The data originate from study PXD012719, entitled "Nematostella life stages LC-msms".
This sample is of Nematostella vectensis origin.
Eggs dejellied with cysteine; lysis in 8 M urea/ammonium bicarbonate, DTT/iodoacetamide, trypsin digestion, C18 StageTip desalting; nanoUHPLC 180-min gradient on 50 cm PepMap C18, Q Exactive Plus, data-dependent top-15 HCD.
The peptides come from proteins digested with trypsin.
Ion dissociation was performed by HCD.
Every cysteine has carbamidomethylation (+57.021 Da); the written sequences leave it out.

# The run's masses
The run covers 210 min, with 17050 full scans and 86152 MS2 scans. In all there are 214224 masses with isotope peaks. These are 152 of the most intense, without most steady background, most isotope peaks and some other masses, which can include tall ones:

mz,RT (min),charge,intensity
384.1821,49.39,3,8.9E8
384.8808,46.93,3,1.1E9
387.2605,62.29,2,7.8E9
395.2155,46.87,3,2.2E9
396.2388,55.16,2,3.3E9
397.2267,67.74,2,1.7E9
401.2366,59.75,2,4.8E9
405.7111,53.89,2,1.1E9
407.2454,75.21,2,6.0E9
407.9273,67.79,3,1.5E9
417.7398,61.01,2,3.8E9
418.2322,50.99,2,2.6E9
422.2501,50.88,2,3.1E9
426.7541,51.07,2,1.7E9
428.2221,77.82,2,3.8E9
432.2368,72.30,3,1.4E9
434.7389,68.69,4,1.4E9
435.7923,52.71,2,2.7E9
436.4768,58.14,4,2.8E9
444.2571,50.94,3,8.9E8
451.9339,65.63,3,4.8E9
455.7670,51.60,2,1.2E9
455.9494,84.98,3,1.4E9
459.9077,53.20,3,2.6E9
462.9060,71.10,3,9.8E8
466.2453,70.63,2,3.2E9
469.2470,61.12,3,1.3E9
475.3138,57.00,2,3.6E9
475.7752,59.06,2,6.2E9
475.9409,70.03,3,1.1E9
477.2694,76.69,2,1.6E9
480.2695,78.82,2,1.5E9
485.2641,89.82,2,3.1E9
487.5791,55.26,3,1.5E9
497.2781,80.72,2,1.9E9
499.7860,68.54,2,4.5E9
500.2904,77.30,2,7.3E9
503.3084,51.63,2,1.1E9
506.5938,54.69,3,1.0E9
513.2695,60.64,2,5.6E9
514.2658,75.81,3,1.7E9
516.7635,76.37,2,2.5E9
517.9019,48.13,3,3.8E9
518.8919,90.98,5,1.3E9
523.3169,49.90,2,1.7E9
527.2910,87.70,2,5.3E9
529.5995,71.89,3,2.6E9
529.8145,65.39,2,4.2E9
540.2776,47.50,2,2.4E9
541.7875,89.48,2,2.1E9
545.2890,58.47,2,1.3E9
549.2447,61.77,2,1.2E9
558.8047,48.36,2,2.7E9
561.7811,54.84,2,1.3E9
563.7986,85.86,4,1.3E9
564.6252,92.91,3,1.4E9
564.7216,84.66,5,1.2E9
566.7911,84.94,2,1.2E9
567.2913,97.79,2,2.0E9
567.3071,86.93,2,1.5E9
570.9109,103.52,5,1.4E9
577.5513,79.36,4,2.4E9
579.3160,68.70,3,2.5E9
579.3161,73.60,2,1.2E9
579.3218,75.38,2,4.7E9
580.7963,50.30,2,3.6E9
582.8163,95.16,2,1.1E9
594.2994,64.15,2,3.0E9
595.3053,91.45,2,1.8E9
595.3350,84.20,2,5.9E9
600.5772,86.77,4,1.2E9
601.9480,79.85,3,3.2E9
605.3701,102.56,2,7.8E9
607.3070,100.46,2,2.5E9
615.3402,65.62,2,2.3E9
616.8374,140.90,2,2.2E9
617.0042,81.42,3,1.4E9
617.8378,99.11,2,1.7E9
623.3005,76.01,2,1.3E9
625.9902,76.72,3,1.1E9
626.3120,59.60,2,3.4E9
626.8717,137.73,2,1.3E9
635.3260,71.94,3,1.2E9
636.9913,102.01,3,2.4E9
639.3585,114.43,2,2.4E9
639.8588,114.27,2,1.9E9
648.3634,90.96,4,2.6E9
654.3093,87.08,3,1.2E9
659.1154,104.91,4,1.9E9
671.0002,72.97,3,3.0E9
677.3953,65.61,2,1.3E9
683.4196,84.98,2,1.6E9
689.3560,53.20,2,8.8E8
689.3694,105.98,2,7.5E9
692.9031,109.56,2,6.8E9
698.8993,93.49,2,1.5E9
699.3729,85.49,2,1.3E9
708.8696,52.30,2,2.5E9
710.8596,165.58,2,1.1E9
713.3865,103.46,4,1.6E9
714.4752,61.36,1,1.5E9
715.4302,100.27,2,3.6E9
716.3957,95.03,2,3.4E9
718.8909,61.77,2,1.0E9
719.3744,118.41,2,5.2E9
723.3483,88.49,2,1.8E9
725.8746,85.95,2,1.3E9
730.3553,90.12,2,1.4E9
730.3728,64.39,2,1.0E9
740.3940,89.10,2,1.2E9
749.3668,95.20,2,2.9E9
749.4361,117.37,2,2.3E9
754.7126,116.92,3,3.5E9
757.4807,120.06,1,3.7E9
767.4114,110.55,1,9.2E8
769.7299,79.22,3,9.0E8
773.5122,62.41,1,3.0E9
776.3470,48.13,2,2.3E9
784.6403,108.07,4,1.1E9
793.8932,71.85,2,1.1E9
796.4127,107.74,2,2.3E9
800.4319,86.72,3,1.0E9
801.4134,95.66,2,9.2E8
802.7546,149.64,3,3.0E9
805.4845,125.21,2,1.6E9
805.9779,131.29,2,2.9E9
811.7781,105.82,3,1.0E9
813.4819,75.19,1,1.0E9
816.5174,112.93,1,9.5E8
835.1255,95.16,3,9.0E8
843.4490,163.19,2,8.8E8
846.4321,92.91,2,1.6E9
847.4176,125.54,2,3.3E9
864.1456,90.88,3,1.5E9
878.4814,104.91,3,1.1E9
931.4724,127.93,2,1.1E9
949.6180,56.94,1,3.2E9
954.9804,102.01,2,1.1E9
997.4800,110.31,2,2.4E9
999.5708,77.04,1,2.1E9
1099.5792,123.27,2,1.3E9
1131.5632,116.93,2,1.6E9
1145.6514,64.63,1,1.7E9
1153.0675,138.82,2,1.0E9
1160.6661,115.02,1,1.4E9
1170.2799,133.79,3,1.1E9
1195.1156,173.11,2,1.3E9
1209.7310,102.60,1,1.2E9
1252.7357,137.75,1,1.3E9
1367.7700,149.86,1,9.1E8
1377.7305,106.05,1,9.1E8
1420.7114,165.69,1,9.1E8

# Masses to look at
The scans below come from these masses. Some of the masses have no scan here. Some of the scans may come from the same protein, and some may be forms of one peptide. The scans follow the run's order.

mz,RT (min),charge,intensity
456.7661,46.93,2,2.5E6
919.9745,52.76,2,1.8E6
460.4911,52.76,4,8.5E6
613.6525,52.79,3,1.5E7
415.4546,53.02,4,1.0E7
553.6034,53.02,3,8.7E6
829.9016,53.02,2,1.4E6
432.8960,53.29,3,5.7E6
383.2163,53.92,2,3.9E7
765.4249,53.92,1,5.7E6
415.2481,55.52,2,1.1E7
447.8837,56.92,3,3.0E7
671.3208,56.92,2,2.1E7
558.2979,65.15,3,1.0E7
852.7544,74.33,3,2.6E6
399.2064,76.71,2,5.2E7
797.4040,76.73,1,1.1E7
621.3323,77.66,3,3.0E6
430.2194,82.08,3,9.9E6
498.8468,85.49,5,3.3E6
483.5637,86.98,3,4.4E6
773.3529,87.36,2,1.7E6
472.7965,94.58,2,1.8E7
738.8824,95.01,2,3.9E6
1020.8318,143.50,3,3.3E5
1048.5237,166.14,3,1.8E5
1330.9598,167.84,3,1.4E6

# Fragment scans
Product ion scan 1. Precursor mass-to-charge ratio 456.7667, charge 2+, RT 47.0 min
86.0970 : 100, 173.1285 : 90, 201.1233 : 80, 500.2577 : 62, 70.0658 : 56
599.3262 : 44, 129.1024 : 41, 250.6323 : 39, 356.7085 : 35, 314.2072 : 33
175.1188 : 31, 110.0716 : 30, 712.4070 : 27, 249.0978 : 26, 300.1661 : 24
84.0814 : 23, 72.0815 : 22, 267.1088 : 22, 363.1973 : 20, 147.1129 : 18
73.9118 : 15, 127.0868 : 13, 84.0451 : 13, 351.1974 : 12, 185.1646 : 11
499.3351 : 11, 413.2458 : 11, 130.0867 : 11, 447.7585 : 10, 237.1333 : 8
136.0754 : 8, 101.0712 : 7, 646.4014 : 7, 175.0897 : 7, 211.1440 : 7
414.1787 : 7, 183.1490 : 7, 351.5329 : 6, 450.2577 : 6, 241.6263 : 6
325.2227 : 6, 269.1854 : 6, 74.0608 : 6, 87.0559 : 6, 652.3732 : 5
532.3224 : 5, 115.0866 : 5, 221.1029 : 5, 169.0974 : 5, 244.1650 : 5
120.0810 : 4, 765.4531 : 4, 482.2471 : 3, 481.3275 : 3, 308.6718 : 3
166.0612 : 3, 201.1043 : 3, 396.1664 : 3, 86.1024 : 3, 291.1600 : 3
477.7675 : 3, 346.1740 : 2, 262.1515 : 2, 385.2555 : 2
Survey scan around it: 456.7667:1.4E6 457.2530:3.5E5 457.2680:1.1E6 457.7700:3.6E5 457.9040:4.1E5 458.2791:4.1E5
Peptide call: SLLVHTSR (99%)
From: 60S ribosomal protein L3 (NEMVEDRAFT_v1g237519, A7SU78)
Annotation: 86.0970 = imm. L/I | 173.1285 = a2 | 201.1233 = b2 | 500.2577 = y4 | 599.3262 = y5 | 250.6323 = y4^2 | 356.7085 = y6^2 | 314.2072 = b3 | 175.1188 = y1 | 110.0716 = imm. H | 712.4070 = y6 | 300.1661 = y5^2 | 72.0815 = imm. V | 363.1973 = y3 | 413.2458 = y7^2 | 447.7585 = prec-H2O^2 | 237.1333 = VH internal | 241.6263 = y4-H2O^2 | 74.0608 = imm. T | 532.3224 = b5-H2O | 482.2471 = y4-H2O | 291.1600 = y5-H2O^2 | 346.1740 = y3-NH3 | 262.1515 = y2

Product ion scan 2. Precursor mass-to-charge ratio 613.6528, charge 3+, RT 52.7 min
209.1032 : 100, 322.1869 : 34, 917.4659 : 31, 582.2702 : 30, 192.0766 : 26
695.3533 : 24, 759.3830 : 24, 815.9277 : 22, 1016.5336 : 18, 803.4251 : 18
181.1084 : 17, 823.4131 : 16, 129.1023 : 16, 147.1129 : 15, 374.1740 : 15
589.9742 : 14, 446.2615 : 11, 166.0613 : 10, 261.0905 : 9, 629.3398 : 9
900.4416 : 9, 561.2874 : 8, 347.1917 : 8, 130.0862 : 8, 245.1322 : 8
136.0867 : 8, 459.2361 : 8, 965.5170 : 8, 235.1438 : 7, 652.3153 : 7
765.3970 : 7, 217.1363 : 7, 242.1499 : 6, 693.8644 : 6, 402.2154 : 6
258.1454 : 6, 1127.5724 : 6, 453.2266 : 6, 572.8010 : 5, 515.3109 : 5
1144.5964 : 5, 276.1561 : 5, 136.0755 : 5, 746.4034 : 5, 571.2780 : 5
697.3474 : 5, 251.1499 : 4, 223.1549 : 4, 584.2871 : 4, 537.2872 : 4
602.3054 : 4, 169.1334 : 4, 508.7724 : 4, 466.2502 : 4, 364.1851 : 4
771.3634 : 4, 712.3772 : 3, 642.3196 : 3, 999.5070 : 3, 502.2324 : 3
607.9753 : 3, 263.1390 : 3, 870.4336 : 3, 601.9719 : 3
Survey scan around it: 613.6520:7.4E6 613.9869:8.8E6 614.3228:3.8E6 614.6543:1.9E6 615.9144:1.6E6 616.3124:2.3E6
Peptide call: AHIMEIQVNGGKDVAEK (99%)
From: 60S ribosomal protein L3 (NEMVEDRAFT_v1g237519, A7SU78)
Annotation: 209.1032 = b2 | 322.1869 = b3 | 917.4659 = y9 | 582.2702 = b5 | 695.3533 = b6 | 759.3830 = y14^2 | 815.9277 = y15^2 | 1016.5336 = y10 | 803.4251 = y8 | 181.1084 = a2 | 823.4131 = b7 | 129.1023 = y1-H2O | 147.1129 = y1 | 374.1740 = IME internal | 589.9742 = y16^3 | 446.2615 = y4 | 261.0905 = ME internal | 629.3398 = y12^2 | 900.4416 = y9-NH3 | 561.2874 = y5 | 347.1917 = y3 | 130.0862 = y1-NH3 | 245.1322 = IM internal | 459.2361 = y9^2 | 217.1363 = IM-CO internal | 242.1499 = IQ internal | 693.8644 = y13^2 | 402.2154 = y8^2 | 258.1454 = y2-H2O | 1127.5724 = y11-NH3 | 453.2266 = b4 | 572.8010 = y11^2 | 1144.5964 = y11 | 276.1561 = y2 | 746.4034 = y7 | 697.3474 = b13^2 | 251.1499 = HI internal | 223.1549 = HI-CO internal | 508.7724 = y10^2 | 999.5070 = y10-NH3 | 502.2324 = MEIQ internal | 607.9753 = prec-NH3^3

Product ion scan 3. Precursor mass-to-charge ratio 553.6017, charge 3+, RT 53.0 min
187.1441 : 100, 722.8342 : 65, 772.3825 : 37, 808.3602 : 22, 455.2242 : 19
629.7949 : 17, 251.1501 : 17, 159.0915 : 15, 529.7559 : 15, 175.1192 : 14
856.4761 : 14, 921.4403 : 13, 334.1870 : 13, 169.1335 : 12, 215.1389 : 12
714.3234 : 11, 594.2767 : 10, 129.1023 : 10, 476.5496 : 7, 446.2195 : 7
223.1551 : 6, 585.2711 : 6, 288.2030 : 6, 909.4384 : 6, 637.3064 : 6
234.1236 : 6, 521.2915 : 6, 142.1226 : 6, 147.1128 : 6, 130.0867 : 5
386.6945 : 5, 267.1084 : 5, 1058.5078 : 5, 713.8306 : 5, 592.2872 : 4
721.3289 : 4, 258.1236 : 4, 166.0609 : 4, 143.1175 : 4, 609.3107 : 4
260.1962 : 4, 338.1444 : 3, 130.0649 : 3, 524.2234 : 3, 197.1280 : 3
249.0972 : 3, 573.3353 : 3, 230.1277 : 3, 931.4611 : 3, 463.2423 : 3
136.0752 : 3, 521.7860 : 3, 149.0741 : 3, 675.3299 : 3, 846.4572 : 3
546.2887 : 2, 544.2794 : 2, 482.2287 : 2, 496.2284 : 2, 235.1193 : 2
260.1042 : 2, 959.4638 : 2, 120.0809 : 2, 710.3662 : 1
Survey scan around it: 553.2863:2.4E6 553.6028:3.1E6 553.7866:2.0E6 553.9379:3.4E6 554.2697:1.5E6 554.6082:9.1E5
Peptide call: TIWAEHLSEECKR (99%)
From: 60S ribosomal protein L3 (NEMVEDRAFT_v1g237519, A7SU78)
Annotation: 187.1441 = a2 | 722.8342 = y11^2 | 808.3602 = y6 | 629.7949 = y10^2 | 251.1501 = HL internal | 159.0915 = imm. W | 529.7559 = y8^2 | 175.1192 = y1 | 921.4403 = y7 | 215.1389 = b2 | 714.3234 = y11-NH3^2 | 594.2767 = y9^2 | 446.2195 = y3-NH3 | 223.1551 = HL-CO internal | 585.2711 = y9-H2O^2 | 267.1084 = EH internal | 1058.5078 = y8 | 713.8306 = y11-H2O^2 | 592.2872 = y4 | 721.3289 = y5 | 258.1236 = WA internal | 338.1444 = AEH internal | 524.2234 = WAEH internal | 197.1280 = b2-H2O | 249.0972 = EH-H2O internal | 230.1277 = WA-CO internal | 463.2423 = y3 | 482.2287 = y11^3

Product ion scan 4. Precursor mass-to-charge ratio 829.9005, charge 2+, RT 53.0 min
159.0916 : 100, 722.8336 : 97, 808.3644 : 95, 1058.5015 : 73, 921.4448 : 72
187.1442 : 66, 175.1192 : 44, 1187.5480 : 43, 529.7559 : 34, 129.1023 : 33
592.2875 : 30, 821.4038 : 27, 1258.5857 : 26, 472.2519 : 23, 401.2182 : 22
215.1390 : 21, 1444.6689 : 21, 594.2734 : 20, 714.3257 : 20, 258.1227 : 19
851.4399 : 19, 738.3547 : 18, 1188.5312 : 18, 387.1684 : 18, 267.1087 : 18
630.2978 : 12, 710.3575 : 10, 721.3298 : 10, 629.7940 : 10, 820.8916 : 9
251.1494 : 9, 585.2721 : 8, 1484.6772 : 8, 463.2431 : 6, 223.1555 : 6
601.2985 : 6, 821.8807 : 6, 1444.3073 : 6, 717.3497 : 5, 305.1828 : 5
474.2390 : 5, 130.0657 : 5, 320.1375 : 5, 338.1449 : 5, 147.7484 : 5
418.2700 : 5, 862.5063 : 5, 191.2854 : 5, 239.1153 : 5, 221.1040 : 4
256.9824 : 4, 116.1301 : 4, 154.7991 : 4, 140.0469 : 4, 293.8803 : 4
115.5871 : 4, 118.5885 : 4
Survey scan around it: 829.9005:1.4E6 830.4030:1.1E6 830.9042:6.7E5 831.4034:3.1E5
Same neutral mass as scan 3, at another charge and at about the same time. The peaks in common include that scan's y5, y6, y7, y8, y8^2, y9^2, y10^2 and y11^2.
Peptide call: TIWAEHLSEECKR (99%)
From: 60S ribosomal protein L3 (NEMVEDRAFT_v1g237519, A7SU78)
Annotation: 159.0916 = imm. W | 722.8336 = y11^2 | 808.3644 = y6 | 1058.5015 = y8 | 921.4448 = y7 | 187.1442 = a2 | 175.1192 = y1 | 1187.5480 = y9 | 529.7559 = y8^2 | 592.2875 = y4 | 1258.5857 = y10 | 472.2519 = b4 | 401.2182 = b3 | 215.1390 = b2 | 1444.6689 = y11 | 594.2734 = y9^2 | 714.3257 = y11-NH3^2 | 258.1227 = WA internal | 851.4399 = b7 | 738.3547 = b6 | 387.1684 = WAE internal | 267.1087 = EH internal | 630.2978 = y10^2 13C | 710.3575 = a6 | 721.3298 = y5 | 629.7940 = y10^2 | 820.8916 = prec-H2O^2 | 251.1494 = HL internal | 585.2721 = y9-H2O^2 | 1484.6772 = b12 | 463.2431 = y3 | 223.1555 = HL-CO internal | 601.2985 = b5 | 320.1375 = AEH-H2O internal | 338.1449 = AEH internal | 239.1153 = EH-CO internal

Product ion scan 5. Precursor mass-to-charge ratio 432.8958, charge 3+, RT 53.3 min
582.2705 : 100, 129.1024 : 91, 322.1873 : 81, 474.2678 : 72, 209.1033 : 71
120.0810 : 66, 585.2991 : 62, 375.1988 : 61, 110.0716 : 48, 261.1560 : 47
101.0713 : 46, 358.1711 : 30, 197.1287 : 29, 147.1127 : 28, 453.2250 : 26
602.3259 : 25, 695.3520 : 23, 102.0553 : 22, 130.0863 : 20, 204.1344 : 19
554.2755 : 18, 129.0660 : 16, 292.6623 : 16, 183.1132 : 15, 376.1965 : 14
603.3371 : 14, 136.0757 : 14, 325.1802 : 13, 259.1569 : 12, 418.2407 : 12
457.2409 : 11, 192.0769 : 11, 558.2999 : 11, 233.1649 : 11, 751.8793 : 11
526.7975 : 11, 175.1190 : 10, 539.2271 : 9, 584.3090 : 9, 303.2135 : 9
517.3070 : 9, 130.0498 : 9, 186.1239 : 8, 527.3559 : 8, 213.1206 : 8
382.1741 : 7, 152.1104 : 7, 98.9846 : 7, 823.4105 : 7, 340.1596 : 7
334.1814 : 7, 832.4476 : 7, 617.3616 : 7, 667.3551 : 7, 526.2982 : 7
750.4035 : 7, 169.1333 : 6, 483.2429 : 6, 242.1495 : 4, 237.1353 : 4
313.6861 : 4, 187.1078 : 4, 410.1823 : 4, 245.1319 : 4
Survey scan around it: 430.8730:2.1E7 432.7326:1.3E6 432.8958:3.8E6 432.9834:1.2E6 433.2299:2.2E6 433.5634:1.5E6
Against scan 2, this peptide measures about 542.27 Da lighter. Shared peaks include scan 2's b2, b3, b4, b5, b6, b7 and y1. Moved by the same mass: that scan's y7 to 204.1344 (y2 here), y8 to 261.1560 (y3 here), y9 to 375.1988 (y4 here), y10 to 474.2678 (y5 here), y11 to 602.3259 (y6 here).
Peptide call: AHIMEIQVNGGK (99%)
From: 60S ribosomal protein L3 (NEMVEDRAFT_v1g237519, A7SU78)
Annotation: 582.2705 = b5 | 129.1024 = y1-H2O | 322.1873 = b3 | 474.2678 = y5 | 209.1033 = b2 | 585.2991 = y6-NH3 | 375.1988 = y4 | 110.0716 = imm. H | 261.1560 = y3 | 101.0713 = imm. Q | 358.1711 = y4-NH3 | 147.1127 = y1 | 453.2250 = b4 | 602.3259 = y6 | 695.3520 = b6 | 102.0553 = imm. E | 130.0863 = y1-NH3 | 204.1344 = y2 | 554.2755 = a5 | 457.2409 = y5-NH3 | 186.1239 = y2-H2O | 823.4105 = b7 | 667.3551 = a6 | 242.1495 = IQ internal | 187.1078 = y2-NH3 | 245.1319 = IM internal

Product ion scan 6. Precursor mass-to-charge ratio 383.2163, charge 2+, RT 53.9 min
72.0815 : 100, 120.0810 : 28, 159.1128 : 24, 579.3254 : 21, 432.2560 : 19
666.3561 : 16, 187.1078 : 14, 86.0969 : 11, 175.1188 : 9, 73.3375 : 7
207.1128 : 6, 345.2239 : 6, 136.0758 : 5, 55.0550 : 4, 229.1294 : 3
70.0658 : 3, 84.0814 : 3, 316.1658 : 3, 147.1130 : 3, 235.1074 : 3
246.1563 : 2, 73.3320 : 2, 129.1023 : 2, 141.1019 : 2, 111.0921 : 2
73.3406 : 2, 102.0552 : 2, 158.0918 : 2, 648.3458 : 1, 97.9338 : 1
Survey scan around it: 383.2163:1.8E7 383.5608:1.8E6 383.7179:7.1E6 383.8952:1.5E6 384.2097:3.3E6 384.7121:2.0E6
Peptide call: VSFSVAR (99%)
From: 60S ribosomal protein L3 (NEMVEDRAFT_v1g237519, A7SU78)
Annotation: 72.0815 = imm. V | 120.0810 = imm. F | 159.1128 = a2 | 579.3254 = y5 | 432.2560 = y4 | 666.3561 = y6 | 187.1078 = b2 | 175.1188 = y1 | 207.1128 = SF-CO internal | 345.2239 = y3 | 229.1294 = y2-NH3 | 316.1658 = b3-H2O | 235.1074 = SF internal | 246.1563 = y2 | 158.0918 = y1-NH3 | 648.3458 = y6-H2O

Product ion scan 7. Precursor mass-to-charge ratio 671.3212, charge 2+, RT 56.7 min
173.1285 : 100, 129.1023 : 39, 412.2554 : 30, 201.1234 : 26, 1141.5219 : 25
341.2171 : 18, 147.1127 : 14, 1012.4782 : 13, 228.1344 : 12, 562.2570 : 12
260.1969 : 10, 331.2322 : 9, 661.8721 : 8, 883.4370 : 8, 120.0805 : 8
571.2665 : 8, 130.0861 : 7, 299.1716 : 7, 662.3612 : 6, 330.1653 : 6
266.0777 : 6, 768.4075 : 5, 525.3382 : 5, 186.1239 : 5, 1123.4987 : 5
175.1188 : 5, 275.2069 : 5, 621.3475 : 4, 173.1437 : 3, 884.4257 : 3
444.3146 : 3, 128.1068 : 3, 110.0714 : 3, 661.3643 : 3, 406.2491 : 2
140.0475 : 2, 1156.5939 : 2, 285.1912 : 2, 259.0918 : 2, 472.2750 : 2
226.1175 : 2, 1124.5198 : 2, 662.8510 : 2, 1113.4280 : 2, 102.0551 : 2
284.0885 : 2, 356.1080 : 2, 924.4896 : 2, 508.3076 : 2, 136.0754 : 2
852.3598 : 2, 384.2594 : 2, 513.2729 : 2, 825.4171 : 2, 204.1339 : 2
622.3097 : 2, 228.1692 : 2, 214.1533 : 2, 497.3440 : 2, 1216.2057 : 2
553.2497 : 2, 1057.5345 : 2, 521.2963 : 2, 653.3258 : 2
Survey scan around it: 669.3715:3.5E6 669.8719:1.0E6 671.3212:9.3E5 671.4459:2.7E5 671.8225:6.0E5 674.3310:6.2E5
Peptide call: SIEEDFNTMKK (99%)
From: 60S ribosomal protein L3 (NEMVEDRAFT_v1g237519, A7SU78)
Annotation: 173.1285 = a2 | 129.1023 = y1-H2O | 201.1234 = b2 | 1141.5219 = y9 | 147.1127 = y1 | 1012.4782 = y8 | 562.2570 = y9-H2O^2 | 883.4370 = y7 | 120.0805 = imm. F | 571.2665 = y9^2 | 130.0861 = y1-NH3 | 330.1653 = b3 | 768.4075 = y6 | 1123.4987 = y9-H2O | 275.2069 = y2 | 621.3475 = y5 | 406.2491 = y3 | 259.0918 = EE internal | 102.0551 = imm. E

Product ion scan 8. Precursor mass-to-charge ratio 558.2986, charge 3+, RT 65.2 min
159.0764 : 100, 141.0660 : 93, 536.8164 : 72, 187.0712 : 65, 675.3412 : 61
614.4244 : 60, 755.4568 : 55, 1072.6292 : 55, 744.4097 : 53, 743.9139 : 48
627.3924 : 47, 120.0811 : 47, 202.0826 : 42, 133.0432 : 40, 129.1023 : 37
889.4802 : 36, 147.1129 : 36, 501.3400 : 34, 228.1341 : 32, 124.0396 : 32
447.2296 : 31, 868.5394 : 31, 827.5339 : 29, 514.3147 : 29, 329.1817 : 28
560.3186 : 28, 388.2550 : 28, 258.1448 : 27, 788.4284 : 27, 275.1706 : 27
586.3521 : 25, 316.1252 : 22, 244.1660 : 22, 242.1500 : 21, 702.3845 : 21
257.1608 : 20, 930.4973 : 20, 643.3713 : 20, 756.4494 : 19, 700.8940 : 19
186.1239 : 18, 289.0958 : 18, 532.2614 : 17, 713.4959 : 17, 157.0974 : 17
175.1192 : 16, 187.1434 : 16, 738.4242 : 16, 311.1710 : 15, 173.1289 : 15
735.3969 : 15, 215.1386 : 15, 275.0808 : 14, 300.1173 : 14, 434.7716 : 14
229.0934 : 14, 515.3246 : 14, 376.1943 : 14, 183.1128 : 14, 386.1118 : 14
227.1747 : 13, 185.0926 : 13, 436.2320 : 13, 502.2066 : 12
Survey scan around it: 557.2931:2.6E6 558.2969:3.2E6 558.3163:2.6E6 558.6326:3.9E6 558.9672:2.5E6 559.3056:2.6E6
Peptide call: GESNNVGFIQLNRPK (99%)
From: Enoyl-CoA hydratase, mitochondrial (NEMVEDRAFT_v1g108550, A7S886)
Annotation: 159.0764 = a2 | 536.8164 = y9^2 | 187.0712 = b2 | 755.4568 = y6 | 1072.6292 = y9 | 744.4097 = y13^2 13C | 743.9139 = y13^2 | 627.3924 = y5 | 120.0811 = imm. F | 129.1023 = y1-H2O | 147.1129 = y1 | 868.5394 = y7 | 514.3147 = y4 | 586.3521 = y10^2 | 316.1252 = SNN internal | 244.1660 = y2 | 643.3713 = y11^2 | 738.4242 = y6-NH3 | 735.3969 = y13-NH3^2 | 434.7716 = y7^2
Probable co-eluting peptide: LNTLDLASNR (2+), giving 175.1192 = y1 | 228.1341 = b2 | 329.1817 = b3 | 376.1943 = y3 | 447.2296 = y4 | 560.3186 = y5 | 675.3412 = y6 | 788.4284 = y7 | 889.4802 = y8

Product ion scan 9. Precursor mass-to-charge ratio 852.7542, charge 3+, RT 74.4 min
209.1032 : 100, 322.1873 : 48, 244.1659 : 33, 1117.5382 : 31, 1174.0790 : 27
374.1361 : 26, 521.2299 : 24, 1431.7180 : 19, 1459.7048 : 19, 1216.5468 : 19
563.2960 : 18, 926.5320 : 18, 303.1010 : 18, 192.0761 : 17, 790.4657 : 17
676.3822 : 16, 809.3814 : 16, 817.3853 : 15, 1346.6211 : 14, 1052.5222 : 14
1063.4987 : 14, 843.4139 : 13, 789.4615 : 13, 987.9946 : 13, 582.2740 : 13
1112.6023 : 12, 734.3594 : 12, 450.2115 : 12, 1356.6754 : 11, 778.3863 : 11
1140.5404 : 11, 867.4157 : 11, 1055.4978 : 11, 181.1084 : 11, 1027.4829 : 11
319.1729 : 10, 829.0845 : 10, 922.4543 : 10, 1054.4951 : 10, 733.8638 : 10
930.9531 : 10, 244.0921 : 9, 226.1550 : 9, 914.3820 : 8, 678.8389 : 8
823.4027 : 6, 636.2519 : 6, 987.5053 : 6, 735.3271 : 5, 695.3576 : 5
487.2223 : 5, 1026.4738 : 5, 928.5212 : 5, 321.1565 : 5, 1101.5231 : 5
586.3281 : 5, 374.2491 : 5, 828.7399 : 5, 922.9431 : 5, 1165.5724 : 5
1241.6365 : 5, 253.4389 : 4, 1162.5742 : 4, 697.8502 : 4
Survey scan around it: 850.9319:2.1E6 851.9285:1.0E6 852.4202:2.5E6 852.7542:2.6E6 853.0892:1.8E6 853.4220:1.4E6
Peptide call: AHIMEIQVNGGKDVAEKVDWCR selected as M+1 (99%)
From: 60S ribosomal protein L3 (NEMVEDRAFT_v1g237519, A7SU78)
Annotation: 209.1032 = b2 | 322.1873 = b3 | 1117.5382 = y19^2 | 1174.0790 = y20^2 | 521.2299 = y3 | 817.3853 = y14^2 | 1063.4987 = y8 | 582.2740 = b5 | 181.1084 = a2 | 922.4543 = y16-NH3^2 | 930.9531 = y16^2 | 823.4027 = b7 | 636.2519 = y4 | 987.5053 = y17^2 | 735.3271 = y5 | 695.3576 = b6 | 828.7399 = y21^3 | 1165.5724 = y20-NH3^2 | 1162.5742 = y9

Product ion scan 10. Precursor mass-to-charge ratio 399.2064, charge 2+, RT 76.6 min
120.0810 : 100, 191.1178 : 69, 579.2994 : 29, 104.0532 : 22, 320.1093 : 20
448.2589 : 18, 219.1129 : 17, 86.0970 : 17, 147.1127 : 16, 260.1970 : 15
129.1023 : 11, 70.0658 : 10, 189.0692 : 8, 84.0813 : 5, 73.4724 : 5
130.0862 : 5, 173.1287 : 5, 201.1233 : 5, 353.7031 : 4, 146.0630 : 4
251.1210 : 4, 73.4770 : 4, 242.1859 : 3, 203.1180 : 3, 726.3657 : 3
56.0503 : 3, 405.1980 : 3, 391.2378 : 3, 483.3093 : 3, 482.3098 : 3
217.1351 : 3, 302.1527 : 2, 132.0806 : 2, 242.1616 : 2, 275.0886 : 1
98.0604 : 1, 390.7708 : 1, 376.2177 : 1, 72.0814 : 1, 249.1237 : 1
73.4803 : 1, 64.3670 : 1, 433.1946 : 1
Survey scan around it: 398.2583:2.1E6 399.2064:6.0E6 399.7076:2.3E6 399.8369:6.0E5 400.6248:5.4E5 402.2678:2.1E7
Peptide call: AFMGMLK (99%)
From: 60S ribosomal protein L3 (NEMVEDRAFT_v1g237519, A7SU78)
Annotation: 120.0810 = imm. F | 191.1178 = a2 | 579.2994 = y5 | 104.0532 = imm. M | 320.1093 = MGM internal | 448.2589 = y4 | 219.1129 = b2 | 86.0970 = imm. L/I | 147.1127 = y1 | 260.1970 = y2 | 129.1023 = y1-H2O | 189.0692 = MG internal | 84.0813 = imm. K-NH3 | 130.0862 = y1-NH3 | 242.1859 = y2-H2O | 726.3657 = y6 | 391.2378 = y3 | 302.1527 = GML internal | 433.1946 = MGML internal

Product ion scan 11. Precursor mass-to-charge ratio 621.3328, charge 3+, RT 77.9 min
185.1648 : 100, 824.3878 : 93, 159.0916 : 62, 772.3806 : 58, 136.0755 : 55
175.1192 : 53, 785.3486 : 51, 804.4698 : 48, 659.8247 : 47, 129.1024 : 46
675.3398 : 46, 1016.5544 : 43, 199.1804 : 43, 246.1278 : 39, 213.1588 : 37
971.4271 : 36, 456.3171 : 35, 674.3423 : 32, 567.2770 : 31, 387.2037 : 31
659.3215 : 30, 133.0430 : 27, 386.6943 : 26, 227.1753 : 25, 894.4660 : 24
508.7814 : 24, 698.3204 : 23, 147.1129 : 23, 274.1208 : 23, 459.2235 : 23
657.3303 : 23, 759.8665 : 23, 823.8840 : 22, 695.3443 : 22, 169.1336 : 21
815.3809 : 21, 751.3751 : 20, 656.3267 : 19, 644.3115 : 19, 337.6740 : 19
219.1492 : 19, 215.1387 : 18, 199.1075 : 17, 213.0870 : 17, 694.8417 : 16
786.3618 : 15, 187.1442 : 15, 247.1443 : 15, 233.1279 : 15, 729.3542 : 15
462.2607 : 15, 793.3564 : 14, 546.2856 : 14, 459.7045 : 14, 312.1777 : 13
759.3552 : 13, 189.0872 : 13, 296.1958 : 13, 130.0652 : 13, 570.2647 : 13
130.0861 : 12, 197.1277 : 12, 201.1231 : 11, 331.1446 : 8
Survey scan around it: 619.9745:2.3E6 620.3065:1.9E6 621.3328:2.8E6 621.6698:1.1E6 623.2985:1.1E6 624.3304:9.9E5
Peptide call: ILCLGTSTPDPNHPLVK (90%)
From: Protein-lysine N-trimethyltransferase SMYD5 (NEMVEDRAFT_v1g124123, A7SMV6)
Annotation: 804.4698 = y7 | 129.1024 = y1-H2O | 1016.5544 = y9 | 199.1804 = a2 | 456.3171 = y4 | 387.2037 = b3 | 133.0430 = imm. C(cam) | 227.1753 = b2 | 508.7814 = y9^2 | 147.1129 = y1 | 695.3443 = b13-H2O^2 13C | 694.8417 = b13-H2O^2 | 130.0861 = y1-NH3

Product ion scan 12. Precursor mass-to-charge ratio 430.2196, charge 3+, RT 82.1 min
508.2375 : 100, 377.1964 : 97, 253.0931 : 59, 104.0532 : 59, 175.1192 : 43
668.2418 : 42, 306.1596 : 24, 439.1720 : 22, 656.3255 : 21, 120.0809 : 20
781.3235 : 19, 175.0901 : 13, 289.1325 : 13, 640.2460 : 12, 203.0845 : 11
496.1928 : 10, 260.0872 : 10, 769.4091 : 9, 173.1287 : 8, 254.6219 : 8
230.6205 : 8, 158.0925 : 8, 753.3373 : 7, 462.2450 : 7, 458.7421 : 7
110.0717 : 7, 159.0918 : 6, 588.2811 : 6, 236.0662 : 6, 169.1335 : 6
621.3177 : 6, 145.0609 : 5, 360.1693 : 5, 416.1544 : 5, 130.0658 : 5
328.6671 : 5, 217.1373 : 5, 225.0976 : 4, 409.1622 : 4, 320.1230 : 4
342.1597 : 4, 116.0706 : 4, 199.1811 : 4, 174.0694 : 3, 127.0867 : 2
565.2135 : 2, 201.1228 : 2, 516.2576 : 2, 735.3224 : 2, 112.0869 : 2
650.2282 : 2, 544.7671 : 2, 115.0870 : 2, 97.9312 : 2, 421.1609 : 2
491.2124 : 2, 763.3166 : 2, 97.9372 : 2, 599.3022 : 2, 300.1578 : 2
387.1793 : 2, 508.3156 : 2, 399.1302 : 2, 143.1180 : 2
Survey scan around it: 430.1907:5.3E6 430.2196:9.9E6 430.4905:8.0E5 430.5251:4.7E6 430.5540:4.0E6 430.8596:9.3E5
Peptide call: LSGDFLGHWTR (99%)
From: Enoyl-CoA hydratase, mitochondrial (NEMVEDRAFT_v1g108550, A7S886)
Annotation: 175.1192 = y1 | 656.3255 = y5 | 120.0809 = imm. F | 260.0872 = SGD internal | 769.4091 = y6 | 173.1287 = a2 | 158.0925 = y1-NH3 | 462.2450 = y3 | 458.7421 = y7^2 | 110.0717 = imm. H | 159.0918 = imm. W | 588.2811 = y10^2 | 328.6671 = y5^2 | 320.1230 = GDF internal | 201.1228 = b2 | 516.2576 = y8^2 | 112.0869 = imm. R-NH3 | 544.7671 = y9^2 | 599.3022 = y4 | 300.1578 = y4^2

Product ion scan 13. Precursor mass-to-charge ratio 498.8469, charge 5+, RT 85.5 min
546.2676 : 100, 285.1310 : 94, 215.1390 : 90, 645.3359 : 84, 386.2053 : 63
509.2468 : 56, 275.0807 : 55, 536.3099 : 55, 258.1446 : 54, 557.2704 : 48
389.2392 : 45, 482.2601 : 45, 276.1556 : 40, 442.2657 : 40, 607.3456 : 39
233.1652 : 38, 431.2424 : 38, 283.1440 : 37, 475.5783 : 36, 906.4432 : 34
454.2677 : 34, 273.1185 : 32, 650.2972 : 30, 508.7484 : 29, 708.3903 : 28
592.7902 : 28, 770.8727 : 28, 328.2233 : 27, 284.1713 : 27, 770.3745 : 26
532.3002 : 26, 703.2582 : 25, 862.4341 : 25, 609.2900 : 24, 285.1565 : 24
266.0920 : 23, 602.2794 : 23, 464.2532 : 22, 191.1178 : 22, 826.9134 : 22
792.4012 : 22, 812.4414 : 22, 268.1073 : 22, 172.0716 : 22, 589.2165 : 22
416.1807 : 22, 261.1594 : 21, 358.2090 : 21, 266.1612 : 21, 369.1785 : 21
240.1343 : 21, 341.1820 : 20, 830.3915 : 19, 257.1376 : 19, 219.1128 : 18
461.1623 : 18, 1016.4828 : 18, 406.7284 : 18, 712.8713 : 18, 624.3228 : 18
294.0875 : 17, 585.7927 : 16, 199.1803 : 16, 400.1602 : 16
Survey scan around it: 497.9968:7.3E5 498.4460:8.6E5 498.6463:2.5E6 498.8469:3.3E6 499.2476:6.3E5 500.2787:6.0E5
Peptide call: MFHTTFALDDRKEGMTAFIEK selected as M+2 (99%)
From: Enoyl-CoA hydratase, mitochondrial (NEMVEDRAFT_v1g108550, A7S886)
Annotation: 536.3099 = y4 | 258.1446 = y2-H2O | 389.2392 = y3 | 276.1556 = y2 | 607.3456 = y5 | 475.5783 = y12^3 | 708.3903 = y6 | 770.8727 = y13^2 13C | 770.3745 = y13^2 | 862.4341 = y15^2 | 826.9134 = y14^2 | 416.1807 = b3 | 712.8713 = y12^2 | 624.3228 = y16^3

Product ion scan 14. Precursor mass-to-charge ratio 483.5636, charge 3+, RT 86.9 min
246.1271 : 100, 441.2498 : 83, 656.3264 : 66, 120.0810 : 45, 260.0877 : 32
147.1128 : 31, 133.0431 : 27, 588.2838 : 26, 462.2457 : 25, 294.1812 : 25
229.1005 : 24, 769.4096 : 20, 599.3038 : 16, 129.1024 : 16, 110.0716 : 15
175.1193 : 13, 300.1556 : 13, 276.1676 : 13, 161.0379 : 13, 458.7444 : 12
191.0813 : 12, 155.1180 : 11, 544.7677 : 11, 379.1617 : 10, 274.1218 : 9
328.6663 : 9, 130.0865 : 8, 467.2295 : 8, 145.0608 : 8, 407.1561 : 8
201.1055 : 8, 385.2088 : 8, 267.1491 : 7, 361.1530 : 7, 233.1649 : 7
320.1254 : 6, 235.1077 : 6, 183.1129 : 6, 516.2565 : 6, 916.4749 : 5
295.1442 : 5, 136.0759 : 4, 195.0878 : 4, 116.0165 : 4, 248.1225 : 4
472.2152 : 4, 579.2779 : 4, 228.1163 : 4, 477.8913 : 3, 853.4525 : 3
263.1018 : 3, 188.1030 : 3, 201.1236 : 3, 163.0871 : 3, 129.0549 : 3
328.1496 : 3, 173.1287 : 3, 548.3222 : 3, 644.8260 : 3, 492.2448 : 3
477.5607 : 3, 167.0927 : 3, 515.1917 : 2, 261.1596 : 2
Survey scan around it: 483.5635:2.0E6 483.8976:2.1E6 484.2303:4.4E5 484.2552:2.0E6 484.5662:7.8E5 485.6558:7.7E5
Against scan 12, the neutral mass is about 160.03 Da heavier. The peaks in common include scan 12's y4^2, y5, y5^2, y6, y7^2, y8^2, y9^2 and y10^2. Moved by the same mass: scan 12's b2 to 361.1530 (b3 here).
Peptide call: CLSGDFLGHWTR (99%)
From: Enoyl-CoA hydratase, mitochondrial (NEMVEDRAFT_v1g108550, A7S886)
Annotation: 246.1271 = a2 | 656.3264 = y5 | 120.0810 = imm. F | 260.0877 = SGD internal | 133.0431 = a1 | 588.2838 = y10^2 | 462.2457 = y3 | 769.4096 = y6 | 599.3038 = y4 | 110.0716 = imm. H | 175.1193 = y1 | 300.1556 = y4^2 | 276.1676 = y2 | 458.7444 = y7^2 | 544.7677 = y9^2 | 274.1218 = b2 | 328.6663 = y5^2 | 145.0608 = SG internal | 407.1561 = SGDF internal | 385.2088 = y6^2 | 361.1530 = b3 | 233.1649 = FL-CO internal | 320.1254 = GDF internal | 235.1077 = DF-CO internal | 183.1129 = LS-H2O internal | 516.2565 = y8^2 | 916.4749 = y7 | 195.0878 = GH internal | 579.2779 = y10-H2O^2 | 477.8913 = prec-NH3^3 | 263.1018 = DF internal | 201.1236 = LS internal | 173.1287 = LS-CO internal | 644.8260 = y11^2 | 477.5607 = prec-H2O^3 | 167.0927 = GH-CO internal | 515.1917 = b5-H2O | 261.1596 = FL internal

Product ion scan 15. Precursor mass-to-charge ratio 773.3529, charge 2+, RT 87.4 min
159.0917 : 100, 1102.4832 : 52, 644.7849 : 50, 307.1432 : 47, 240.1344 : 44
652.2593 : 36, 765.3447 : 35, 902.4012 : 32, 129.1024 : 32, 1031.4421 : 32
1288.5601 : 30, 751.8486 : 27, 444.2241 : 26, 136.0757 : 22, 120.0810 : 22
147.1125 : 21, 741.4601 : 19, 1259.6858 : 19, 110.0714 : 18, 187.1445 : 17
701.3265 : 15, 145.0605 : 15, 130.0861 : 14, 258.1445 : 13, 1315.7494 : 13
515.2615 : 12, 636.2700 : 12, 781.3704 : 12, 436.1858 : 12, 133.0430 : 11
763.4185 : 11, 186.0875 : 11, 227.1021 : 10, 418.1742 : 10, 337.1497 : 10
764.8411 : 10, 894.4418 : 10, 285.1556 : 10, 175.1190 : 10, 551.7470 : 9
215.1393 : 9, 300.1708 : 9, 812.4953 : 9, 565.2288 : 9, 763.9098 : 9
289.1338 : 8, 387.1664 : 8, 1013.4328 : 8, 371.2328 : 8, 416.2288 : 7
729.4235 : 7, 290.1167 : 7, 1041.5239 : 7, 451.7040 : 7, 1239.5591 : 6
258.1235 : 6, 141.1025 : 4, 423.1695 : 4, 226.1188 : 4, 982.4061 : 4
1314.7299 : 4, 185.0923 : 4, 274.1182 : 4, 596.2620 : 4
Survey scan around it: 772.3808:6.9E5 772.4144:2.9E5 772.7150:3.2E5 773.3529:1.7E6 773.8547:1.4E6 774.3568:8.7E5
Peptide call: (+43.01)-TIWAEHLSEECK (90%)
From: 60S ribosomal protein L3 (NEMVEDRAFT_v1g237519, A7SU78)
Annotation: 159.0917 = imm. W | 1102.4832 = y9 | 644.7849 = y10^2 | 307.1432 = y2 | 240.1344 = b2-H2O | 652.2593 = y5 | 765.3447 = y6 | 902.4012 = y7 | 129.1024 = y1-H2O | 1031.4421 = y8 | 1288.5601 = y10 | 444.2241 = b3 | 147.1125 = y1 | 110.0714 = imm. H | 701.3265 = y11^2 | 145.0605 = b1 | 130.0861 = y1-NH3 | 258.1445 = b2 | 515.2615 = b4 | 636.2700 = y10-NH3^2 | 436.1858 = y3 | 133.0430 = imm. C(cam) | 418.1742 = y3-H2O | 764.8411 = prec-NH3^2 | 894.4418 = b7 | 551.7470 = y9^2 | 300.1708 = IW internal | 565.2288 = y4 | 289.1338 = y2-H2O | 387.1664 = WAE internal | 1013.4328 = y8-H2O | 416.2288 = a3 | 290.1167 = y2-NH3 | 451.7040 = y7^2 | 1239.5591 = b10 | 258.1235 = WA internal

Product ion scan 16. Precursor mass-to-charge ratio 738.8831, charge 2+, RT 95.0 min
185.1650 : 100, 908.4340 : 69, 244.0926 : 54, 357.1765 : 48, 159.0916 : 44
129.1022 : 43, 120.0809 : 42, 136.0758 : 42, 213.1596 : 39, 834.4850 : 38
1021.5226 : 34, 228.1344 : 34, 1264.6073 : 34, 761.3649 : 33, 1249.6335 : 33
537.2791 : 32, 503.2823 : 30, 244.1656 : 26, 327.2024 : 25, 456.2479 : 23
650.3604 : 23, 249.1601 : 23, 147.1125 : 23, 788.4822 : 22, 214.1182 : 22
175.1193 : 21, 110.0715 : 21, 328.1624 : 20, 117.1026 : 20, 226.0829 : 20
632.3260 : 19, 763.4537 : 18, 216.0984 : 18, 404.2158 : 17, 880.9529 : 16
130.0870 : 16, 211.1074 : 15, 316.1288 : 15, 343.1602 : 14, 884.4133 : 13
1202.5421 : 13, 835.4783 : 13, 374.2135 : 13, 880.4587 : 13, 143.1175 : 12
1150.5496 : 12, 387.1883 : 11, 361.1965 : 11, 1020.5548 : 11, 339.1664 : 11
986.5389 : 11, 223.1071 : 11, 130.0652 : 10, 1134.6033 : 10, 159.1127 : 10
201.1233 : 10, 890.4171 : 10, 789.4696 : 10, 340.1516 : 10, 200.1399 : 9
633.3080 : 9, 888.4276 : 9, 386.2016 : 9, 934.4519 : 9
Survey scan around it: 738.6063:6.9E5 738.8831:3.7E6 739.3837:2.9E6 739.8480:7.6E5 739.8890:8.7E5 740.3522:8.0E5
Peptide call: LVNELFEEVQEK (99%)
From: DUF4062 domain-containing protein (NEMVEDRAFT_v1g133949, A7SVC1)
Annotation: 185.1650 = a2 | 908.4340 = y7 | 357.1765 = NEL internal | 129.1022 = y1-H2O | 120.0809 = imm. F | 213.1596 = b2 | 1021.5226 = y8 | 1264.6073 = y10 | 761.3649 = y6 | 503.2823 = y4 | 327.2024 = b3 | 456.2479 = b4 | 147.1125 = y1 | 632.3260 = y5 | 404.2158 = y3 | 130.0870 = y1-NH3 | 343.1602 = VNE internal | 1150.5496 = y9 | 387.1883 = y3-NH3 | 339.1664 = NEL-H2O internal | 890.4171 = y7-H2O | 386.2016 = y3-H2O

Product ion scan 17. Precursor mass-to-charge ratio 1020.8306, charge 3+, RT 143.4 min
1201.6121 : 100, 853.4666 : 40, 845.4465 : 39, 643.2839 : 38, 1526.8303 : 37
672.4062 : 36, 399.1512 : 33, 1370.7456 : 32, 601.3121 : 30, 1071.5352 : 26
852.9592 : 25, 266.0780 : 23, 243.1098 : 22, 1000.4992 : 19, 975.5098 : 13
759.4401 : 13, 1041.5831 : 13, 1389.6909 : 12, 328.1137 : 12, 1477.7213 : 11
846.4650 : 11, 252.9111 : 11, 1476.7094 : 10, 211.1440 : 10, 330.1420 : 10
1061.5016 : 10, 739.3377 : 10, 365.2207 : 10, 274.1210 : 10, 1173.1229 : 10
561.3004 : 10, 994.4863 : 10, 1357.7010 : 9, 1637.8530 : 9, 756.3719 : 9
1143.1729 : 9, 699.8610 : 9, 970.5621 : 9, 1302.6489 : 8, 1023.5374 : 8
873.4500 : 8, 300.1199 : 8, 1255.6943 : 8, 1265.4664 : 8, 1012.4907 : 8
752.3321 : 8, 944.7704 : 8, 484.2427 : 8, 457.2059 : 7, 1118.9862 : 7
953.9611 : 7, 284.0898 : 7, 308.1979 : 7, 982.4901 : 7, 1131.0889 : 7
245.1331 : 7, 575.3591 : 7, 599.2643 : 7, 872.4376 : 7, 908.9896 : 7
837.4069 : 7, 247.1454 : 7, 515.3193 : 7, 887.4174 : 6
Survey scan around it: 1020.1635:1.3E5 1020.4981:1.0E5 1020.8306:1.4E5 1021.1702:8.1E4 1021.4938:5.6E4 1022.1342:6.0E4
Peptide call: not identified

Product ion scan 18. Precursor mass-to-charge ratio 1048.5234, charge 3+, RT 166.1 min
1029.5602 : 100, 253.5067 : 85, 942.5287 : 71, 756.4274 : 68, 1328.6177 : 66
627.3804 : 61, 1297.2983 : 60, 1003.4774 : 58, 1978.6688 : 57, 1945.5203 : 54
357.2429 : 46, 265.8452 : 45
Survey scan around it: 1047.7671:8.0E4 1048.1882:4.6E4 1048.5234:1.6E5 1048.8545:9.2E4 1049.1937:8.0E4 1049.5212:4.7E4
Peptide call: MSHFVYELAQFLENAGYLSSVEPLLER selected as M+1 (55%)
From: DUF4062 domain-containing protein (NEMVEDRAFT_v1g133949, A7SVC1), if the peptide is right
Annotation: 1029.5602 = y9 | 942.5287 = y8 | 756.4274 = y6 | 627.3804 = y5

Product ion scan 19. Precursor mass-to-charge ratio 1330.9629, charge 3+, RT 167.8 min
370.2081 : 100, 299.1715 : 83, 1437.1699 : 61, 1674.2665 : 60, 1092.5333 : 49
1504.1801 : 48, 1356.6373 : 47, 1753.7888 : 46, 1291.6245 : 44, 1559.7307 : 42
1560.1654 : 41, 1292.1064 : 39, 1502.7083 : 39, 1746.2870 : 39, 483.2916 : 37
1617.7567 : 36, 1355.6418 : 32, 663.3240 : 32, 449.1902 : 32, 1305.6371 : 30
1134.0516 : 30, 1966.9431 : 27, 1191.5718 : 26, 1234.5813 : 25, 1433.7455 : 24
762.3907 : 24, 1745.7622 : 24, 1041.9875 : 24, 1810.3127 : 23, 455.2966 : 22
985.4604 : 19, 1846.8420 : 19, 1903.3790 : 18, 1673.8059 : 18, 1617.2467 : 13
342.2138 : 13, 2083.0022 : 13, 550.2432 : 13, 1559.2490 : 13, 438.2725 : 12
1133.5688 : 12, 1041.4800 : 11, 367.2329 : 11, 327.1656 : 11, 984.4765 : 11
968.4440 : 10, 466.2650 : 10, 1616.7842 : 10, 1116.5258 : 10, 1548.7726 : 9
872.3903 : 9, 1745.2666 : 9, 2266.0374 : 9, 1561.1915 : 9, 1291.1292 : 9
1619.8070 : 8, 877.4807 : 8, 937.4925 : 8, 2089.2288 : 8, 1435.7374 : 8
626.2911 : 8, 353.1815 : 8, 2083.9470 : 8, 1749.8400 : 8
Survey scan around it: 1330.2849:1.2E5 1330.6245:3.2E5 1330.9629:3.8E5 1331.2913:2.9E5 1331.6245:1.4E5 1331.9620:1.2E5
Peptide call: ALNALCNDLMYELSDALDAFEADKNVGCIVLTGCGR selected as M+2 (99%)
From: Enoyl-CoA hydratase, mitochondrial (NEMVEDRAFT_v1g108550, A7S886)
Annotation: 370.2081 = b4 | 299.1715 = b3 | 1437.1699 = y26^2 | 1092.5333 = y10 | 1753.7888 = y31^2 | 1291.6245 = y24^2 13C | 1502.7083 = y27^2 | 483.2916 = b5 | 1355.6418 = y25^2 | 663.3240 = y6 | 449.1902 = y4 | 1305.6371 = y12 | 1966.9431 = y18 | 1234.5813 = y23^2 | 1433.7455 = y13 | 762.3907 = y7 | 1745.7622 = y31-NH3^2 13C | 1041.9875 = y19^2 13C | 1810.3127 = y32^2 | 455.2966 = a5 | 985.4604 = b9 | 1673.8059 = y30^2 | 342.2138 = a4 | 550.2432 = y5 | 1559.2490 = y28^2 | 1133.5688 = y21^2 | 1041.4800 = y19^2 | 968.4440 = b9-NH3 | 466.2650 = b5-NH3 | 1116.5258 = b10 | 1548.7726 = y14 | 872.3903 = b8 | 1745.2666 = y31-NH3^2 | 1291.1292 = y24^2 | 1619.8070 = y15 | 626.2911 = b6-NH3 | 353.1815 = b4-NH3

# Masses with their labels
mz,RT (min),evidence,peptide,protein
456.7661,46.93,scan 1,SLLVHTSR,60S ribosomal protein L3 (A7SU78)
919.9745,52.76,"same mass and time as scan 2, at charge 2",AHIMEIQVNGGKDVAEK,60S ribosomal protein L3 (A7SU78)
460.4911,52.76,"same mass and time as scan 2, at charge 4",AHIMEIQVNGGKDVAEK,60S ribosomal protein L3 (A7SU78)
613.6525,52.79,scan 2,AHIMEIQVNGGKDVAEK,60S ribosomal protein L3 (A7SU78)
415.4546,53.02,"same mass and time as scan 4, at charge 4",TIWAEHLSEECKR,60S ribosomal protein L3 (A7SU78)
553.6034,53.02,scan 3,TIWAEHLSEECKR,60S ribosomal protein L3 (A7SU78)
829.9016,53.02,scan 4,TIWAEHLSEECKR,60S ribosomal protein L3 (A7SU78)
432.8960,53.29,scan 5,AHIMEIQVNGGK,60S ribosomal protein L3 (A7SU78)
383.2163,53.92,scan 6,VSFSVAR,60S ribosomal protein L3 (A7SU78)
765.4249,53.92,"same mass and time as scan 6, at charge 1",VSFSVAR,60S ribosomal protein L3 (A7SU78)
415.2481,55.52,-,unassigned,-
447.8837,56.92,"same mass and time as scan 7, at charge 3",SIEEDFNTMKK,60S ribosomal protein L3 (A7SU78)
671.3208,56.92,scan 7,SIEEDFNTMKK,60S ribosomal protein L3 (A7SU78)
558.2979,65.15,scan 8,GESNNVGFIQLNRPK,"Enoyl-CoA hydratase, mitochondrial (A7S886)"
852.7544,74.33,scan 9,AHIMEIQVNGGKDVAEKVDWCR selected as M+1,60S ribosomal protein L3 (A7SU78)
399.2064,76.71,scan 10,AFMGMLK,60S ribosomal protein L3 (A7SU78)
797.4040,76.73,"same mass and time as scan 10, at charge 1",AFMGMLK,60S ribosomal protein L3 (A7SU78)
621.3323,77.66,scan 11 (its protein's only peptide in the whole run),ILCLGTSTPDPNHPLVK,Protein-lysine N-trimethyltransferase SMYD5 (A7SMV6) (rests on one peptide)
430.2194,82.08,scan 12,LSGDFLGHWTR,"Enoyl-CoA hydratase, mitochondrial (A7S886)"
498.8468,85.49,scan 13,MFHTTFALDDRKEGMTAFIEK selected as M+2,"Enoyl-CoA hydratase, mitochondrial (A7S886)"
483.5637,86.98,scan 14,CLSGDFLGHWTR,"Enoyl-CoA hydratase, mitochondrial (A7S886)"
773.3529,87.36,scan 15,(+43.01)-TIWAEHLSEECK,60S ribosomal protein L3 (A7SU78)
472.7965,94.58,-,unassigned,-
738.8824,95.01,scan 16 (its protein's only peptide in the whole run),LVNELFEEVQEK,DUF4062 domain-containing protein (A7SVC1) (rests on one peptide)
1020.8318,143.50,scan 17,unassigned,-
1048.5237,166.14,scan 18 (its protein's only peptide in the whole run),MSHFVYELAQFLENAGYLSSVEPLLER selected as M+1 (uncertain),"DUF4062 domain-containing protein (A7SVC1), if the peptide is right (rests on one peptide)"
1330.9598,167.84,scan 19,ALNALCNDLMYELSDALDAFEADKNVGCIVLTGCGR selected as M+2,"Enoyl-CoA hydratase, mitochondrial (A7S886)"

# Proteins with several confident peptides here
- Scans 1, 2, 3, 4, 5, 6, 7, 9, 10 and 15: 9 peptides of 60S ribosomal protein L3 (NEMVEDRAFT_v1g237519, A7SU78). These scans cover residues 104-116, 145-155, 178-199, 263-269, 351-358 and 388-394 of its 406 residues.
- Scans 8, 12, 13, 14 and 19: 5 peptides of Enoyl-CoA hydratase, mitochondrial (NEMVEDRAFT_v1g108550, A7S886). These scans cover residues 10-60, 79-90 and 230-250 of its 258 residues.